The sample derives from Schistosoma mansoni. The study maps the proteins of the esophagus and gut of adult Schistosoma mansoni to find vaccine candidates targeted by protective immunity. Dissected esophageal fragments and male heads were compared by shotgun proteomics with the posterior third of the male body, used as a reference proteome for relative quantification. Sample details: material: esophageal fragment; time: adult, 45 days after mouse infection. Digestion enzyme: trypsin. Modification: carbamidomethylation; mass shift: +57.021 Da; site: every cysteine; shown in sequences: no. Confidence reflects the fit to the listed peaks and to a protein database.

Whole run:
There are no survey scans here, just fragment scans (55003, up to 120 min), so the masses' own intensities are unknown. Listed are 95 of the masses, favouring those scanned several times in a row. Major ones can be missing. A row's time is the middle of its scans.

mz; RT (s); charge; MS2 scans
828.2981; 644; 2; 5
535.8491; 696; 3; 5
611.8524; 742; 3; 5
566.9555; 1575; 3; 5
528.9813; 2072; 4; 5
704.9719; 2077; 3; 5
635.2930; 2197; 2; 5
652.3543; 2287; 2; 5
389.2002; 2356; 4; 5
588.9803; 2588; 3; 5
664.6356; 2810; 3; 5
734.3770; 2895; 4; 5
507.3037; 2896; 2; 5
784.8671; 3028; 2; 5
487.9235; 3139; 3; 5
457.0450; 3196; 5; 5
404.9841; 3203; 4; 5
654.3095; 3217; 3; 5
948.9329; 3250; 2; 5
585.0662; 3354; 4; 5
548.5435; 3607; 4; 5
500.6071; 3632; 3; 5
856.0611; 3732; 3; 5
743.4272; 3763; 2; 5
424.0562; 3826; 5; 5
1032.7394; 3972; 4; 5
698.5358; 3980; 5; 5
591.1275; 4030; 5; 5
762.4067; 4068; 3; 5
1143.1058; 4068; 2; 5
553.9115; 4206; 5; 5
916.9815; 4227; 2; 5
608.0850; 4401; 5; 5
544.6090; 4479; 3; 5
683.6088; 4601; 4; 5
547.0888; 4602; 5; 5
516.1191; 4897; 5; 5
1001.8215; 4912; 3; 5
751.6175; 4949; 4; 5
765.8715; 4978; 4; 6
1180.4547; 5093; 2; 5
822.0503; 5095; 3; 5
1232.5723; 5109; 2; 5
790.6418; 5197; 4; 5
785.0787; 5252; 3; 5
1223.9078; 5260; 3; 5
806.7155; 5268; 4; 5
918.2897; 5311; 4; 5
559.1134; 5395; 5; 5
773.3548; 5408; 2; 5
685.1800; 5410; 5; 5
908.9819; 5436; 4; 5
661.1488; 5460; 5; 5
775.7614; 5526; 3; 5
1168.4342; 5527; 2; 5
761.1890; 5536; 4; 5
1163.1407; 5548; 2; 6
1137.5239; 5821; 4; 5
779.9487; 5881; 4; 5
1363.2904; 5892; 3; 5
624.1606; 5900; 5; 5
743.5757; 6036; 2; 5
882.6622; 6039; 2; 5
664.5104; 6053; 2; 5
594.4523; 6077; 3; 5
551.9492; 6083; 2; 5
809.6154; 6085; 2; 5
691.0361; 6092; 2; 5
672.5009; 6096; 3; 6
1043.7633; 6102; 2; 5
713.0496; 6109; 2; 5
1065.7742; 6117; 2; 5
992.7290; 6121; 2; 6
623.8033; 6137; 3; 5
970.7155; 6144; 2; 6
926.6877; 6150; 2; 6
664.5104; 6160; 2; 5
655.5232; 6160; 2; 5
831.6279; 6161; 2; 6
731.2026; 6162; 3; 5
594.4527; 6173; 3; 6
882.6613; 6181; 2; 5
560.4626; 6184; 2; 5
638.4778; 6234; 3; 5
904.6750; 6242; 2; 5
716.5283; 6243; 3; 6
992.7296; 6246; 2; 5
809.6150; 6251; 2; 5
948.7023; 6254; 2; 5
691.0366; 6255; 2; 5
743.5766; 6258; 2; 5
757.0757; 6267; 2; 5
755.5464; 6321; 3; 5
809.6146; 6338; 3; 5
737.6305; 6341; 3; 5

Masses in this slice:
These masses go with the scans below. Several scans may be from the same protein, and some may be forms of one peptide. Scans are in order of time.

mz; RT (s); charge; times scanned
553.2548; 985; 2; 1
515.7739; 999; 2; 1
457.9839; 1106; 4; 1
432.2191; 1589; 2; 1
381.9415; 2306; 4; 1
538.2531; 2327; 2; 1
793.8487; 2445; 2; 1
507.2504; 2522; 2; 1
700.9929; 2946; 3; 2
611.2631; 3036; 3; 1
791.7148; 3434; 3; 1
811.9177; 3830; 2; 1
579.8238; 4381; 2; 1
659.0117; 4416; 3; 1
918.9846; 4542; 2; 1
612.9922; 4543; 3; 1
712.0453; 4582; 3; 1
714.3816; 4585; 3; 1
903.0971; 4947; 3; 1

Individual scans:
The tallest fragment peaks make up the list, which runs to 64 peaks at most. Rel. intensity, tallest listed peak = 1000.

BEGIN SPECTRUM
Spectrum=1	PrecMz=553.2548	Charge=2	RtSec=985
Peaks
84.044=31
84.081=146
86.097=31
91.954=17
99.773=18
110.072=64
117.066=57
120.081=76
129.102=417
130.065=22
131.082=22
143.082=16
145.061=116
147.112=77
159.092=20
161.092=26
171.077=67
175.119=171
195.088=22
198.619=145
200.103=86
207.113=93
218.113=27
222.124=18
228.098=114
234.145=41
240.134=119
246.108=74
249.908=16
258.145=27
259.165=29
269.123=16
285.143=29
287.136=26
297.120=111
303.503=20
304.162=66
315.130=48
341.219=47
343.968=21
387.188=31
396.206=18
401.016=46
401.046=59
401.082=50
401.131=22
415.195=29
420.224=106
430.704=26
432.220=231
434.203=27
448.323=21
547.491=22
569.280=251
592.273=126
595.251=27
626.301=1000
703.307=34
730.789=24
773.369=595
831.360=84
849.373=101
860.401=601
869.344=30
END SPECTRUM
Labelled peaks:
84.044  imm E-H2O
110.072  imm H
117.066  a(2)
120.081  imm F
145.061  b(2)
175.119  y(1)
195.088  int(GH)
218.113  a(3)
228.098  b(3)-H2O
246.108  b(3)
287.136  y(2)-NH3
304.162  y(2)
315.130  b(4)-H2O
387.188  y(6)²⁺
415.195  y(3)-NH3
430.704  y(7)²⁺
432.220  y(3)
569.280  y(4)
626.301  y(5)
773.369  y(6)
860.401  y(7)
Best hit: SGTSFGHQER
Certainty: 99%

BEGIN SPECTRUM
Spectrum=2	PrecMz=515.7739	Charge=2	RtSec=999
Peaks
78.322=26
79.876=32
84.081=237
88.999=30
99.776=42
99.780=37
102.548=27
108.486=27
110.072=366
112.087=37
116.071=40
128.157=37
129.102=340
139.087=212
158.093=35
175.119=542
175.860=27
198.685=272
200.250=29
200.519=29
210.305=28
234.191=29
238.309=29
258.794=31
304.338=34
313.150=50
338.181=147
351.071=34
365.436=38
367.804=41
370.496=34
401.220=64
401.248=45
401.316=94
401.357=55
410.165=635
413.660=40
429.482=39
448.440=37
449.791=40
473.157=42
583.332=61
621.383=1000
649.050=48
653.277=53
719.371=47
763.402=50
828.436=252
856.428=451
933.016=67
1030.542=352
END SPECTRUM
Labelled peaks: -
Best hit: no confident match

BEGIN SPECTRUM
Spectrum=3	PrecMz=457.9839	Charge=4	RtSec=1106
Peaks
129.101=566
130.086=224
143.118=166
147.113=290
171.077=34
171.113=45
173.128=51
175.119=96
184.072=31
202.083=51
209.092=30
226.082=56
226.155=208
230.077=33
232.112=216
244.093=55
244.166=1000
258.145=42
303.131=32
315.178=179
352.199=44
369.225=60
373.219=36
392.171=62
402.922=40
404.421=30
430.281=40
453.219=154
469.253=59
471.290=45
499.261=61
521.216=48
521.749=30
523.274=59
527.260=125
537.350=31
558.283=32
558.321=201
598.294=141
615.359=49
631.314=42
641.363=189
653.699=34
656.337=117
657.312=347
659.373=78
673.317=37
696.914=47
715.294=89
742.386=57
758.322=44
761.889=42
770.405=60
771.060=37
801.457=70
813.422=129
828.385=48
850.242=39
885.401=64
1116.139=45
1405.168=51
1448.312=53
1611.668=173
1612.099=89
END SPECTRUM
Labelled peaks:
129.101  y(1)-H2O
130.086  y(1)-NH3
147.113  y(1)
226.155  y(2)-H2O
244.166  y(2)
303.131  int(TSN)
315.178  b(3)
469.253  b(5)
471.290  y(4)
521.749  b(10)²⁺
558.321  y(5)
598.294  b(6)
641.363  y(6)-H2O
659.373  y(6)
770.405  y(7)-NH3
813.422  b(8)
Best hit: ASRPGESKNDQTSNIPK
Certainty: 99%

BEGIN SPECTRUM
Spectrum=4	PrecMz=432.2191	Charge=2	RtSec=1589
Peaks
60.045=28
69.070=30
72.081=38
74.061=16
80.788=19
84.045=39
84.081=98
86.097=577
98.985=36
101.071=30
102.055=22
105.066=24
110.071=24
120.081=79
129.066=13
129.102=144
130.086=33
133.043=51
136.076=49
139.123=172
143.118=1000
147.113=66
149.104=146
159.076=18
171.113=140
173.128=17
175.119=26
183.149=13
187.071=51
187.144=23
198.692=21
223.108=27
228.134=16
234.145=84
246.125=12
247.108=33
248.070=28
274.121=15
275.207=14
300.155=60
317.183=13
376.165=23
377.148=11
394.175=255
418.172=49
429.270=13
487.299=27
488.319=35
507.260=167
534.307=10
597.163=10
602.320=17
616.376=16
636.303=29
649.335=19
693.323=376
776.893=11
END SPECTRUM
Labelled peaks:
60.045  imm S
84.045  imm E-H2O
84.081  imm K-NH3
86.097  imm L/I
102.055  imm E
129.102  y(1)-H2O
130.086  y(1)-NH3
133.043  imm C(cam)
143.118  a(2)
147.113  y(1)
159.076  int(GE-CO)
171.113  b(2)
187.071  int(GE)
228.134  b(3)
234.145  y(2)
246.125  int(IC-CO)
248.070  int(CS)
274.121  int(IC)
300.155  int(IGE)
376.165  y(3)-H2O
377.148  y(3)-NH3
394.175  y(3)
507.260  y(4)
636.303  y(5)
693.323  y(6)
Best hit: GIGEICSK
Certainty: 99%

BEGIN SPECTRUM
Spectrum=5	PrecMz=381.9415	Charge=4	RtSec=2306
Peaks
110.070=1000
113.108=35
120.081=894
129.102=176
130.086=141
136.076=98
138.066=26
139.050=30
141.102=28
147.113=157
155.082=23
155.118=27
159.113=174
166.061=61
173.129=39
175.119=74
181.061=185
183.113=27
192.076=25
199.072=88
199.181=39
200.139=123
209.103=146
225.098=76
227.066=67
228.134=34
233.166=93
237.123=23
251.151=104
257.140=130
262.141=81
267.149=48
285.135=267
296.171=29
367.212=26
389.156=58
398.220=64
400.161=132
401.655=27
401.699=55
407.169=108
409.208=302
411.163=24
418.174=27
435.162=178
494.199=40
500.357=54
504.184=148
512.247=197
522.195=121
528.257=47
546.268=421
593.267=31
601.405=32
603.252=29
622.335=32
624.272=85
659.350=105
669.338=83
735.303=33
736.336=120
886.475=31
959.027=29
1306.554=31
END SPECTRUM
Labelled peaks:
110.070  imm H
120.081  imm F
129.102  y(1)-H2O
130.086  y(1)-NH3
147.113  y(1)
200.139  int(NL-CO)
209.103  int(AH)
225.098  int(HS)
227.066  b(2)-H2O
228.134  int(NL)
251.151  int(IH)
257.140  int(HF-CO)
262.141  y(2)
285.135  int(HF)
398.220  int(IHF)
400.161  int(HFD)
409.208  y(3)
411.163  int(DAHS)
435.162  b(4)-H2O
522.195  b(5)-H2O
528.257  y(4)-H2O
546.268  y(4)
659.350  y(5)
735.303  b(7)-H2O
886.475  y(7)
Best hit: EDAHSVNLIHFDK
Certainty: 99%

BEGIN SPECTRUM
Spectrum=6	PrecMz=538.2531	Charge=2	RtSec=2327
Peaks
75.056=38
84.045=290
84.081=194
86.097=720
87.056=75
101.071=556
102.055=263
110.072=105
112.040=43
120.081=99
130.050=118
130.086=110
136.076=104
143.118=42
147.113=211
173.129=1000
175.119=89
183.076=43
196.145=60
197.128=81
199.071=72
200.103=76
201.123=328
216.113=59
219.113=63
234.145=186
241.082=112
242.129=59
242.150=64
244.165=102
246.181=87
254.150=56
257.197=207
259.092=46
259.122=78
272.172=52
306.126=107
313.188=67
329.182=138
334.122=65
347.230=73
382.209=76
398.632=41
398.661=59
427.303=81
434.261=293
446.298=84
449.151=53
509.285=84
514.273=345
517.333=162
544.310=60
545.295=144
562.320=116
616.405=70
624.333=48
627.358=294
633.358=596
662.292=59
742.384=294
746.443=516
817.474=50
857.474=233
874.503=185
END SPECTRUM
Labelled peaks:
84.045  imm Q-NH3
86.097  imm L/I
101.071  imm Q
175.119  y(1)
272.172  y(2)
306.126  a(2)
334.122  b(2)
449.151  b(3)
514.273  y(5)
627.358  y(6)
742.384  y(7)
Best hit: M(ox)WDIGGQPR
Certainty: 99%
Likely co-fragmented peptide: SLQIAQSLSK [z=2] - y(1) 147.113, b(2) 201.123, y(2) 234.145, b(3) 329.182, y(3) 347.230, y(4) 434.261, y(5) 562.320, y(6) 633.358, y(7) 746.443, y(8) 874.503

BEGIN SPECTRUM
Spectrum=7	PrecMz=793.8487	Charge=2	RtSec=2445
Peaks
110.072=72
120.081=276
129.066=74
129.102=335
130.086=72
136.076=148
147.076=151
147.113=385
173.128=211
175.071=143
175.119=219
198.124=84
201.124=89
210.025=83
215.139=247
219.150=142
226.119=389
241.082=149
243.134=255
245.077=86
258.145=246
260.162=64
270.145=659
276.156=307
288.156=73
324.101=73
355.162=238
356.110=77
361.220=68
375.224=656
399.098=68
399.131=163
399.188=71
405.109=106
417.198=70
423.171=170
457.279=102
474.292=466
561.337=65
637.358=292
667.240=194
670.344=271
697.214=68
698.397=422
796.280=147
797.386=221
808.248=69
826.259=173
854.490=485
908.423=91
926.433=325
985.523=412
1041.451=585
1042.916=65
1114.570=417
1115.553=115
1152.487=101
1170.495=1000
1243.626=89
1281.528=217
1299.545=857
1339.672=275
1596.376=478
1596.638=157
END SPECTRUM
Labelled peaks:
129.102  y(1)-H2O
130.086  y(1)-NH3
136.076  imm Y
147.076  a(2)
147.113  y(1)
173.128  int(SI-CO)
175.071  b(2)
201.124  int(SI)
215.139  int(IE-CO)
243.134  int(IE)
245.077  int(ED)
258.145  y(2)-H2O
260.162  a(3)
270.145  b(3)-H2O
276.156  y(2)
288.156  b(3)
324.101  int(CY)
375.224  y(3)
399.188  b(4)-H2O
405.109  int(DEC)
417.198  b(4)
423.171  int(CYV)
474.292  y(4)
637.358  y(5)
797.386  y(6)
908.423  y(7)-H2O
926.433  y(7)
1041.451  y(8)
1152.487  y(9)-H2O
1170.495  y(9)
1281.528  y(10)-H2O
1299.545  y(10)
Best hit: SSIEEDECYVVEK
Certainty: 99%
Likely co-fragmented peptide: FVPQEMGVHTVSVR [z=2] - y(1) 175.119, y(3) 361.220, y(5) 561.337, y(6) 698.397, y(8) 854.490, y(9) 985.523, y(10) 1114.570, y(12) 1339.672

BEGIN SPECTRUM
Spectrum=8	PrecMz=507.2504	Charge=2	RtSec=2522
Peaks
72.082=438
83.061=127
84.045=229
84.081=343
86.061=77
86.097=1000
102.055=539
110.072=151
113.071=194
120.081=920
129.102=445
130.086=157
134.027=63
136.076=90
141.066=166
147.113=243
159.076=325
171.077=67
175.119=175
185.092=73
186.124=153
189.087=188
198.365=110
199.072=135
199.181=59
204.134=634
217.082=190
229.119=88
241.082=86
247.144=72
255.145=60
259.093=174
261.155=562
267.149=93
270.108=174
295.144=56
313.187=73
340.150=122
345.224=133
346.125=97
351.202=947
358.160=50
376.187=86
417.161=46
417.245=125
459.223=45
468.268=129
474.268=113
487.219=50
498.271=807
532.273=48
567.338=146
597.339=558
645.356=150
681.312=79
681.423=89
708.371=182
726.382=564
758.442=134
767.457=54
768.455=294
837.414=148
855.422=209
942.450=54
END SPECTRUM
Labelled peaks:
72.082  imm V
84.045  imm E-H2O
84.081  imm K-NH3
102.055  imm E
120.081  imm F
129.102  y(1)-H2O
130.086  y(1)-NH3
141.066  b(2)-H2O
147.113  y(1)
159.076  b(2)
186.124  y(2)-H2O
189.087  int(SE-CO)
199.072  int(SE-H2O)
204.134  y(2)
217.082  int(SE)
229.119  int(EV)
241.082  int(EE-H2O)
247.144  int(VF)
259.093  int(EE)
267.149  int(FF-CO)
270.108  b(3)-H2O
295.144  int(FF)
340.150  int(EEV-H2O)
346.125  int(SEE)
351.202  y(3)
358.160  int(EEV)
376.187  int(EVF)
417.161  b(4)
498.271  y(4)
597.339  y(5)
708.371  y(6)-H2O
726.382  y(6)
837.414  y(7)-H2O
855.422  y(7)
942.450  y(8)
Best hit: ASEEVFFGK
Certainty: 99%

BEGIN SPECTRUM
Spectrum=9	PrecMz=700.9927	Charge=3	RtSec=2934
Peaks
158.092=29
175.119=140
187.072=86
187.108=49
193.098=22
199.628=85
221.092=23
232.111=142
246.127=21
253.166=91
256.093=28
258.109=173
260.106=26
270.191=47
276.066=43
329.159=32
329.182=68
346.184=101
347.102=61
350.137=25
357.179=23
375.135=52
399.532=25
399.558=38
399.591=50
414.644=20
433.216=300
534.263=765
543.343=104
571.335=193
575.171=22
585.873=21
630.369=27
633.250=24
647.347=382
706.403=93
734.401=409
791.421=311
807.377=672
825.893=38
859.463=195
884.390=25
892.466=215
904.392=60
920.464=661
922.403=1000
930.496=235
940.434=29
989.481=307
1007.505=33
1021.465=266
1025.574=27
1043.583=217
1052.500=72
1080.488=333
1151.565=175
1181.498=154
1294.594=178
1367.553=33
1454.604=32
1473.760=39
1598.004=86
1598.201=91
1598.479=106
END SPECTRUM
Labelled peaks:
158.092  y(1)-NH3
175.119  y(1)
187.072  int(GE)
193.098  int(YG-CO)
221.092  int(YG)
232.111  int(CV-CO)
253.166  b(2)-NH3
260.106  int(CV)
270.191  b(2)
276.066  int(DC)
329.159  y(3)-NH3
346.184  y(3)
347.102  int(GEC)
350.137  int(YGE)
375.135  int(CVD)
433.216  y(4)
534.263  y(5)
543.343  a(5)
571.335  b(5)
647.347  y(6)
706.403  a(6)
734.401  b(6)
791.421  b(7)
807.377  y(7)
892.466  a(8)
904.392  y(8)-H2O
920.464  b(8)
922.403  y(8)
1021.465  y(9)
1052.500  a(9)
1080.488  b(9)
1181.498  y(10)
1294.594  b(11)
1367.553  y(12)
1454.604  b(12)
Best hit: LRGPFYGECVDCLTSGNR
Certainty: 99%

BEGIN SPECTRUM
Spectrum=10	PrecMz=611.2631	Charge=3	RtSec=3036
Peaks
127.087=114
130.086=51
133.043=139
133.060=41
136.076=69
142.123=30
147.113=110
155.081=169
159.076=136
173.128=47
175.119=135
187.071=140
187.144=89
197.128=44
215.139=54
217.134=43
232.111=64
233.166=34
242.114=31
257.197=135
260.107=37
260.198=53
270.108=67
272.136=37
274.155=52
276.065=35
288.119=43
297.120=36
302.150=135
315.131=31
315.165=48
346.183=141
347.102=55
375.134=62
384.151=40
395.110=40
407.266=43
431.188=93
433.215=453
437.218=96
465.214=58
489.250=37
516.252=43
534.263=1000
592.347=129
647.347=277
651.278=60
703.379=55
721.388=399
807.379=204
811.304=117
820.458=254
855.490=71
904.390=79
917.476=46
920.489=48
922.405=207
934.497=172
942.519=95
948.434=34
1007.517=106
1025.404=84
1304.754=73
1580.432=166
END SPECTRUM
Compared with scan 9, the neutral mass is about 269.19 Da lighter. The peaks in common include scan 9's y(1), y(3), y(4), y(5), y(6), y(7) and y(8). Moved by the same mass: that scan's b(5) to 302.150 (b(3) here), b(6) to 465.214 (b(4) here), b(8) to 651.278 (b(6) here), b(9) to 811.304 (b(7) here), b(11) to 1025.404 (b(9) here).
Labelled peaks:
127.087  a(2)
133.043  imm C(cam)
136.076  imm Y
155.081  b(2)
175.119  y(1)
187.144  int(LT-CO)
197.128  int(LT-H2O)
215.139  int(LT)
232.111  int(CV-CO)
260.107  int(CV)
272.136  y(2)-NH3
274.155  a(3)
276.065  int(DC)
302.150  b(3)
346.183  y(3)
347.102  int(GEC)
375.134  int(CVD)
433.215  y(4)
437.218  a(4)
465.214  b(4)
516.252  y(5)-H2O
534.263  y(5)
647.347  y(6)
651.278  b(6)
807.379  y(7)
811.304  b(7)
904.390  y(8)-H2O
922.405  y(8)
1025.404  b(9)
Best hit: GPFYGECVDCLTSGNR
Certainty: 99%
Likely co-fragmented peptide: DATNVENAFLK [z=2] - y(1) 147.113, b(2) 187.071, y(2) 260.198, b(3) 288.119, y(3) 407.266, y(5) 592.347, y(6) 721.388, y(7) 820.458, y(8) 934.497

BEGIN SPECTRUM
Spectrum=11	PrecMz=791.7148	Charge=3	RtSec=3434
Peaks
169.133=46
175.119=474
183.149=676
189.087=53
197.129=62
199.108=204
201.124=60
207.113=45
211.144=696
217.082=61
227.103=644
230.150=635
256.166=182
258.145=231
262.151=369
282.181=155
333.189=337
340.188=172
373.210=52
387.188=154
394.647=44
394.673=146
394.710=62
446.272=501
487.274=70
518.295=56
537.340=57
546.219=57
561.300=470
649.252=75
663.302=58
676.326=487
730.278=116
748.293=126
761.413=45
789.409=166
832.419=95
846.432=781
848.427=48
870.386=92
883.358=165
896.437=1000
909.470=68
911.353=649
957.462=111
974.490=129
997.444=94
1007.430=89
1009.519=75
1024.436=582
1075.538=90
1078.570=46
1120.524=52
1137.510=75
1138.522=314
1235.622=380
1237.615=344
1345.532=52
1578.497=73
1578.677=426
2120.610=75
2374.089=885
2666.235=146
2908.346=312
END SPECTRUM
Labelled peaks:
189.087  a(2)
217.082  b(2)
340.188  int(IPE)
663.302  int(PSESYV)
730.278  b(7)-H2O
748.293  b(7)
883.358  a(8)
896.437  y(8)
911.353  b(8)
1009.519  y(9)
1024.436  b(9)
1137.510  b(10)
1138.522  b(10) 13C
1235.622  y(11)
Best hit: SEHGSSYYLIPEIPSESYVSK as its M+1 isotope
Certainty: 90%

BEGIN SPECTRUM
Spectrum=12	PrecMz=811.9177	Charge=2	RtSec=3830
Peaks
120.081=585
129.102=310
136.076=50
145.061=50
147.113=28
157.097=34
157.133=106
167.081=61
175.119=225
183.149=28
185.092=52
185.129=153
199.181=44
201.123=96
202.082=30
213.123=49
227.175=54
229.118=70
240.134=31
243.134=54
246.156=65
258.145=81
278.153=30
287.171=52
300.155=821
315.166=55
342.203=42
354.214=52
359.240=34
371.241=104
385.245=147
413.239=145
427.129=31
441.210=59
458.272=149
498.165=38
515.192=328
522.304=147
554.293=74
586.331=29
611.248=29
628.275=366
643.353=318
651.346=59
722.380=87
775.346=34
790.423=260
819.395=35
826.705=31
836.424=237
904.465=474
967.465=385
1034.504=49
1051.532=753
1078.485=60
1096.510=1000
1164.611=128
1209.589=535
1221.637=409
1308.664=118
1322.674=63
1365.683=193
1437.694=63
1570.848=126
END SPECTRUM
Labelled peaks:
120.081  imm F
145.061  b(2)
157.097  int(SP-CO)
167.081  int(SP-H2O)
175.119  y(1)
185.092  int(SP)
202.082  int(GSG)
240.134  b(3)-H2O
258.145  b(3)
287.171  a(4)
315.166  b(4)
354.214  y(3)-NH3
371.241  y(3)
441.210  b(6)-H2O
458.272  y(4)
554.293  b(7)-H2O
586.331  y(5)
643.353  y(6)
790.423  y(7)
904.465  y(8)
1034.504  y(9)-NH3
1051.532  y(9)
1164.611  y(10)
1221.637  y(11)
1308.664  y(12)
1365.683  y(13)
Best hit: SGLGSGLFNFGQSPVR
Certainty: 99%
Likely co-fragmented peptide: LADLIEMNAEYIAR [z=2] - b(2) 185.129, y(2) 246.156, b(3) 300.155, y(3) 359.240, b(4) 413.239, y(4) 522.304, y(5) 651.346, y(6) 722.380, y(7) 836.424, y(8) 967.465, y(9) 1096.510, y(10) 1209.589, y(11) 1322.674

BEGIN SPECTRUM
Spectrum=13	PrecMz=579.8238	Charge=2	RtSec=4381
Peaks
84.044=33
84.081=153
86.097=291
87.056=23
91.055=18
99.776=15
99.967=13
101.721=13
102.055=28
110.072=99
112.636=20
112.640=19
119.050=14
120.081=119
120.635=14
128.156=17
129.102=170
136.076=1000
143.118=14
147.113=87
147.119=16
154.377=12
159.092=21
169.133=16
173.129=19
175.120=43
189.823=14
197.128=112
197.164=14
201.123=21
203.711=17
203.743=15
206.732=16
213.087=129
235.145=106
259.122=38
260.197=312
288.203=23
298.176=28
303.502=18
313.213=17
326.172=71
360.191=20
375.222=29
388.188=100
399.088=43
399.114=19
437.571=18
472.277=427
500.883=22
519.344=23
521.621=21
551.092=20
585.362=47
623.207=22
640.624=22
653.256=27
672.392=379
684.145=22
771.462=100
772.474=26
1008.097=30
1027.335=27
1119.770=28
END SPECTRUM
Labelled peaks:
84.044  a(1)
84.081  imm K-NH3
86.097  imm L/I
129.102  y(1)-H2O
136.076  imm Y
147.113  y(1)
173.129  int(SL-CO)
197.128  a(2)
201.123  int(SL)
213.087  int(PD)
260.197  y(2)
298.176  int(SLP)
326.172  int(LPD)
360.191  a(3)
375.222  y(3)
388.188  b(3)
472.277  y(4)
585.362  y(5)
672.392  y(6)
771.462  y(7)
Best hit: (pyro)-QIYVSLPDIK
Certainty: 99%

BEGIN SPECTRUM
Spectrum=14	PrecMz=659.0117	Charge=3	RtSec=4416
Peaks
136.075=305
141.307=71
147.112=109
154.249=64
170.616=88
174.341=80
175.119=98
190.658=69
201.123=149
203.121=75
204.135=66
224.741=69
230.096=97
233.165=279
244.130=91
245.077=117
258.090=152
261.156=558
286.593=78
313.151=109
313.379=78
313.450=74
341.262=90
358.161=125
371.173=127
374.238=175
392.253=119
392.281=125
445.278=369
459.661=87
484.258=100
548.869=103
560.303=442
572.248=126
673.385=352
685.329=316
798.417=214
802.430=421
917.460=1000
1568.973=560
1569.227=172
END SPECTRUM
Labelled peaks:
147.112  y(1)
204.135  y(2)
230.096  int(PC-CO)
244.130  b(2)
245.077  int(DE)
258.090  int(PC)
261.156  y(3)
358.161  int(IDE)
371.173  int(PCI)
374.238  y(4)
445.278  y(5)
484.258  int(PCIL)
560.303  y(6)
572.248  b(5)
673.385  y(7)
685.329  b(6)
798.417  b(7)
802.430  y(8)
917.460  y(9)
Best hit: DKAPCILFIDEIDAIGGK
Certainty: 99%

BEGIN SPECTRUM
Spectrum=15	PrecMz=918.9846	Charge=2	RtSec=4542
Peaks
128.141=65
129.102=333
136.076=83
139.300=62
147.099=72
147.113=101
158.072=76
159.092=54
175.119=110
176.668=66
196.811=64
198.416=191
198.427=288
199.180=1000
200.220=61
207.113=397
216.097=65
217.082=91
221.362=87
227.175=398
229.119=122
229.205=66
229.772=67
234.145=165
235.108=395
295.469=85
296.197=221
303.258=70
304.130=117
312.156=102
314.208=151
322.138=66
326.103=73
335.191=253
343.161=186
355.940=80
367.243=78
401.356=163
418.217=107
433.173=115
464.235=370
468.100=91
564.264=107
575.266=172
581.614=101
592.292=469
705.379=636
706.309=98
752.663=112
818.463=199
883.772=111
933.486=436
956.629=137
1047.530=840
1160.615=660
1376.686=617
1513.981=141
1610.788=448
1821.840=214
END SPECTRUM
Labelled peaks:
129.102  y(1)-H2O
147.113  y(1)
199.180  a(2)
207.113  int(SF-CO)
217.082  int(SE)
227.175  b(2)
229.119  int(DI)
234.145  y(2)
235.108  int(SF)
296.197  b(3)-H2O
304.130  int(SFS-H2O)
314.208  b(3)
322.138  int(SFS)
335.191  y(3)
343.161  int(LND)
464.235  y(4)
575.266  y(5)-NH3
592.292  y(5)
705.379  y(6)
818.463  y(7)
933.486  y(8)
1047.530  y(9)
1160.615  y(10)
1376.686  y(12)
1610.788  y(14)
Best hit: IISFSELNDIIQETSK
Certainty: 99%

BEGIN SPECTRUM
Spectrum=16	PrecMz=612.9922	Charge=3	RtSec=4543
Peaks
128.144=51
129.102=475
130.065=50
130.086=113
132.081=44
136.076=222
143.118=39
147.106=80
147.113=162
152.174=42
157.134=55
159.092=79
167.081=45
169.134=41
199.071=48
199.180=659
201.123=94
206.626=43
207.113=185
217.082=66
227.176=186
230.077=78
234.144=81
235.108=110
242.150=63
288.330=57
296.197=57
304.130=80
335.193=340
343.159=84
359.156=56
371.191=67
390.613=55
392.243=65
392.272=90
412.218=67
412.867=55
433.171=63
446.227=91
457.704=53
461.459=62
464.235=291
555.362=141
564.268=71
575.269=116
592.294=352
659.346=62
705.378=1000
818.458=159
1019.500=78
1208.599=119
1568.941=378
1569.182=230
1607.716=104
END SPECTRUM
The same neutral mass as scan 15, at another charge and at about the same time. The peaks in common include that scan's b(2), y(1), y(2), y(3), y(4), y(5), y(6) and y(7).
Labelled peaks:
129.102  y(1)-H2O
130.086  y(1)-NH3
147.113  y(1)
199.071  int(SE-H2O)
199.180  a(2)
201.123  int(IS)
207.113  int(SF-CO)
217.082  int(SE)
227.176  b(2)
230.077  int(ND)
234.144  y(2)
235.108  int(SF)
242.150  int(IQ)
296.197  b(3)-H2O
335.193  y(3)
343.159  int(LND)
359.156  int(QET)
371.191  int(IQE)
446.227  y(4)-H2O
464.235  y(4)
575.269  y(5)-NH3
592.294  y(5)
659.346  b(6)-H2O
705.378  y(6)
818.458  y(7)
1019.500  b(9)
Best hit: IISFSELNDIIQETSK
Certainty: 99%

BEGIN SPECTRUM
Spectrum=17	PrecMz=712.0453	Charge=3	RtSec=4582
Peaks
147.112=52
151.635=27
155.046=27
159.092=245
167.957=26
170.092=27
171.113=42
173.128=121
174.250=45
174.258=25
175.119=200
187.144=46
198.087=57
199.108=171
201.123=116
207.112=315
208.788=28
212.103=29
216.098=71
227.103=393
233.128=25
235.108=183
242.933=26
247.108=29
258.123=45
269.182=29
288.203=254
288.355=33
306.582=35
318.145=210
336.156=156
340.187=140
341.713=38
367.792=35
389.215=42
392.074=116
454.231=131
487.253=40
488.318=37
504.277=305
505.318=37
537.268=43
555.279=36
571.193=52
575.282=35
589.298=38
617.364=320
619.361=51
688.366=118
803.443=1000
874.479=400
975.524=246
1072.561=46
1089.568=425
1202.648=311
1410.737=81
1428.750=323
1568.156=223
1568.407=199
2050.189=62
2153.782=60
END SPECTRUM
Labelled peaks:
159.092  imm W
171.113  int(GI)
173.128  int(TV-CO)
175.119  y(1)
198.087  int(NT-H2O)
199.108  int(PE-CO)
201.123  int(TV)
207.112  a(2)
216.098  int(NT)
227.103  int(PE)
235.108  b(2)
258.123  int(AW)
288.203  y(2)
318.145  b(3)-H2O
336.156  b(3)
340.187  int(IPE)
454.231  int(PEIN)
487.253  y(4)-NH3
504.277  y(4)
555.279  int(PEINT)
575.282  b(6)-H2O
617.364  y(5)
688.366  b(7)-H2O
874.479  y(7)
975.524  y(8)
1089.568  y(9)
1202.648  y(10)
1410.737  y(12)-H2O
1428.750  y(12)
Best hit: AYTVTGIPEINTAWLSEIR
Certainty: 99%

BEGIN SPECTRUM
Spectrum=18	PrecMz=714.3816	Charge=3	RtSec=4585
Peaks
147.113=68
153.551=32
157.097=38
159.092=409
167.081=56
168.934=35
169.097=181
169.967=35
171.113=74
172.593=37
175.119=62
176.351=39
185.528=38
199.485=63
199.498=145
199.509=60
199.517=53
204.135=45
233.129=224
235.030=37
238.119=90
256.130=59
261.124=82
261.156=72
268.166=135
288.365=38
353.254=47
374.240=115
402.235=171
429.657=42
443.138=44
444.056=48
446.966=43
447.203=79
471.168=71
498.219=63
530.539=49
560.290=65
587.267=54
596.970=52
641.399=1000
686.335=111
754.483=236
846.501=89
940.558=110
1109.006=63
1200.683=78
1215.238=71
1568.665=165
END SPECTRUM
Labelled peaks:
147.113  y(1)
159.092  imm W
169.097  int(AP)
171.113  b(2)
204.135  y(2)
233.129  int(PY-CO)
238.119  int(APS-H2O)
256.130  int(APS)
261.124  int(PY)
261.156  y(3)
268.166  int(PAV)
374.240  y(4)
447.203  int(PYW)
560.290  int(PYWL)
641.399  y(7)
686.335  b(7)
754.483  y(8)
940.558  y(9)
1200.683  y(11)
Best hit: VAESDLAPSAPYWLPAVLGGK
Certainty: 99%

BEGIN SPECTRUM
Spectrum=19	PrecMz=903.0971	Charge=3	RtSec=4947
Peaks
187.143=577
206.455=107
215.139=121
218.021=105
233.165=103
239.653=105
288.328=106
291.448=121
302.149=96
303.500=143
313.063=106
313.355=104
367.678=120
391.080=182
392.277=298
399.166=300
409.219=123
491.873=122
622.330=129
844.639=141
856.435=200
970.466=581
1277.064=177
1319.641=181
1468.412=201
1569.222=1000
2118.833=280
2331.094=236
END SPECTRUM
Labelled peaks:
187.143  a(2)
215.139  b(2)
399.166  int(PWD)
409.219  y(3)
622.330  y(5)
856.435  y(7)
970.466  b(8)
Best hit: TLEPWDVEYALEQYNYAVNYAR
Certainty: 60%

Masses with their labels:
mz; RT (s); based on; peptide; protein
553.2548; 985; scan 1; SGTSFGHQER; Afg3-like protein 2 (M41 family) (A0A3Q0KS05)
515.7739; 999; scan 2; not assigned; -
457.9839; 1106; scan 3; ASRPGESKNDQTSNIPK; Afg3-like protein 2 (M41 family) (A0A3Q0KS05)
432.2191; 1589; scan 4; GIGEICSK; UPF0506 domain-containing protein (A0A146MG43)
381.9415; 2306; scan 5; EDAHSVNLIHFDK; Afg3-like protein 2 (M41 family) (A0A3Q0KS05)
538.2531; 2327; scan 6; M(ox)WDIGGQPR; ADP-ribosylation factor-like 10, arl10 (G4VC98)
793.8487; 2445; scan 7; SSIEEDECYVVEK; Subfamily M3A non-peptidase homologue (M03 family) (A0A3Q0KT12)
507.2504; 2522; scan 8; ASEEVFFGK; Afg3-like protein 2 (M41 family) (A0A3Q0KS05)
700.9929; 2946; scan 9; LRGPFYGECVDCLTSGNR; UPF0506 domain-containing protein (A0A146MG43)
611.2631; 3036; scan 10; GPFYGECVDCLTSGNR; UPF0506 domain-containing protein (A0A146MG43)
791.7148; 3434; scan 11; SEHGSSYYLIPEIPSESYVSK as its M+1 isotope; Subfamily M3A non-peptidase homologue (M03 family) (A0A3Q0KT12)
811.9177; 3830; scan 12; SGLGSGLFNFGQSPVR; Afg3-like protein 2 (M41 family) (A0A3Q0KS05)
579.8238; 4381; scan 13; (pyro)-QIYVSLPDIK; Afg3-like protein 2 (M41 family) (A0A3Q0KS05)
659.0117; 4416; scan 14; DKAPCILFIDEIDAIGGK; Afg3-like protein 2 (M41 family) (A0A3Q0KS05)
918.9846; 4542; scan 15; IISFSELNDIIQETSK; Subfamily M3A non-peptidase homologue (M03 family) (A0A3Q0KT12)
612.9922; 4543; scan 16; IISFSELNDIIQETSK; Subfamily M3A non-peptidase homologue (M03 family) (A0A3Q0KT12)
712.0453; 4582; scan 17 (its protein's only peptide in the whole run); AYTVTGIPEINTAWLSEIR; Chitinase domain-containing protein 1 (A0A3Q0KPD1) (rests on one peptide)
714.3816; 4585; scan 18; VAESDLAPSAPYWLPAVLGGK; Subfamily M3A non-peptidase homologue (M03 family) (A0A3Q0KT12)
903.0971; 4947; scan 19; TLEPWDVEYALEQYNYAVNYAR (uncertain); Subfamily M3A non-peptidase homologue (M03 family) (A0A3Q0KT12), if the peptide is right

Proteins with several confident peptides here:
- Scans 1, 3, 5, 8, 12, 13 and 14: 7 peptides of Afg3-like protein 2 (M41 family) (A0A3Q0KS05). These scans cover residues 47-63, 228-243, 345-362, 364-373, 418-427, 479-491 and 577-585 of its 733 residues.
- Scans 4, 9 and 10: 3 peptides of UPF0506 domain-containing protein (c18731_g1_i1, A0A146MG43). These scans cover residues 27-34 and 48-65 of its 85 residues.
- Scans 7, 11, 15, 16 and 18: 4 peptides of Subfamily M3A non-peptidase homologue (M03 family) (A0A3Q0KT12). These scans cover residues 29-49, 202-217, 291-311 and 507-519 of its 844 residues. Scan 19 may belong here too.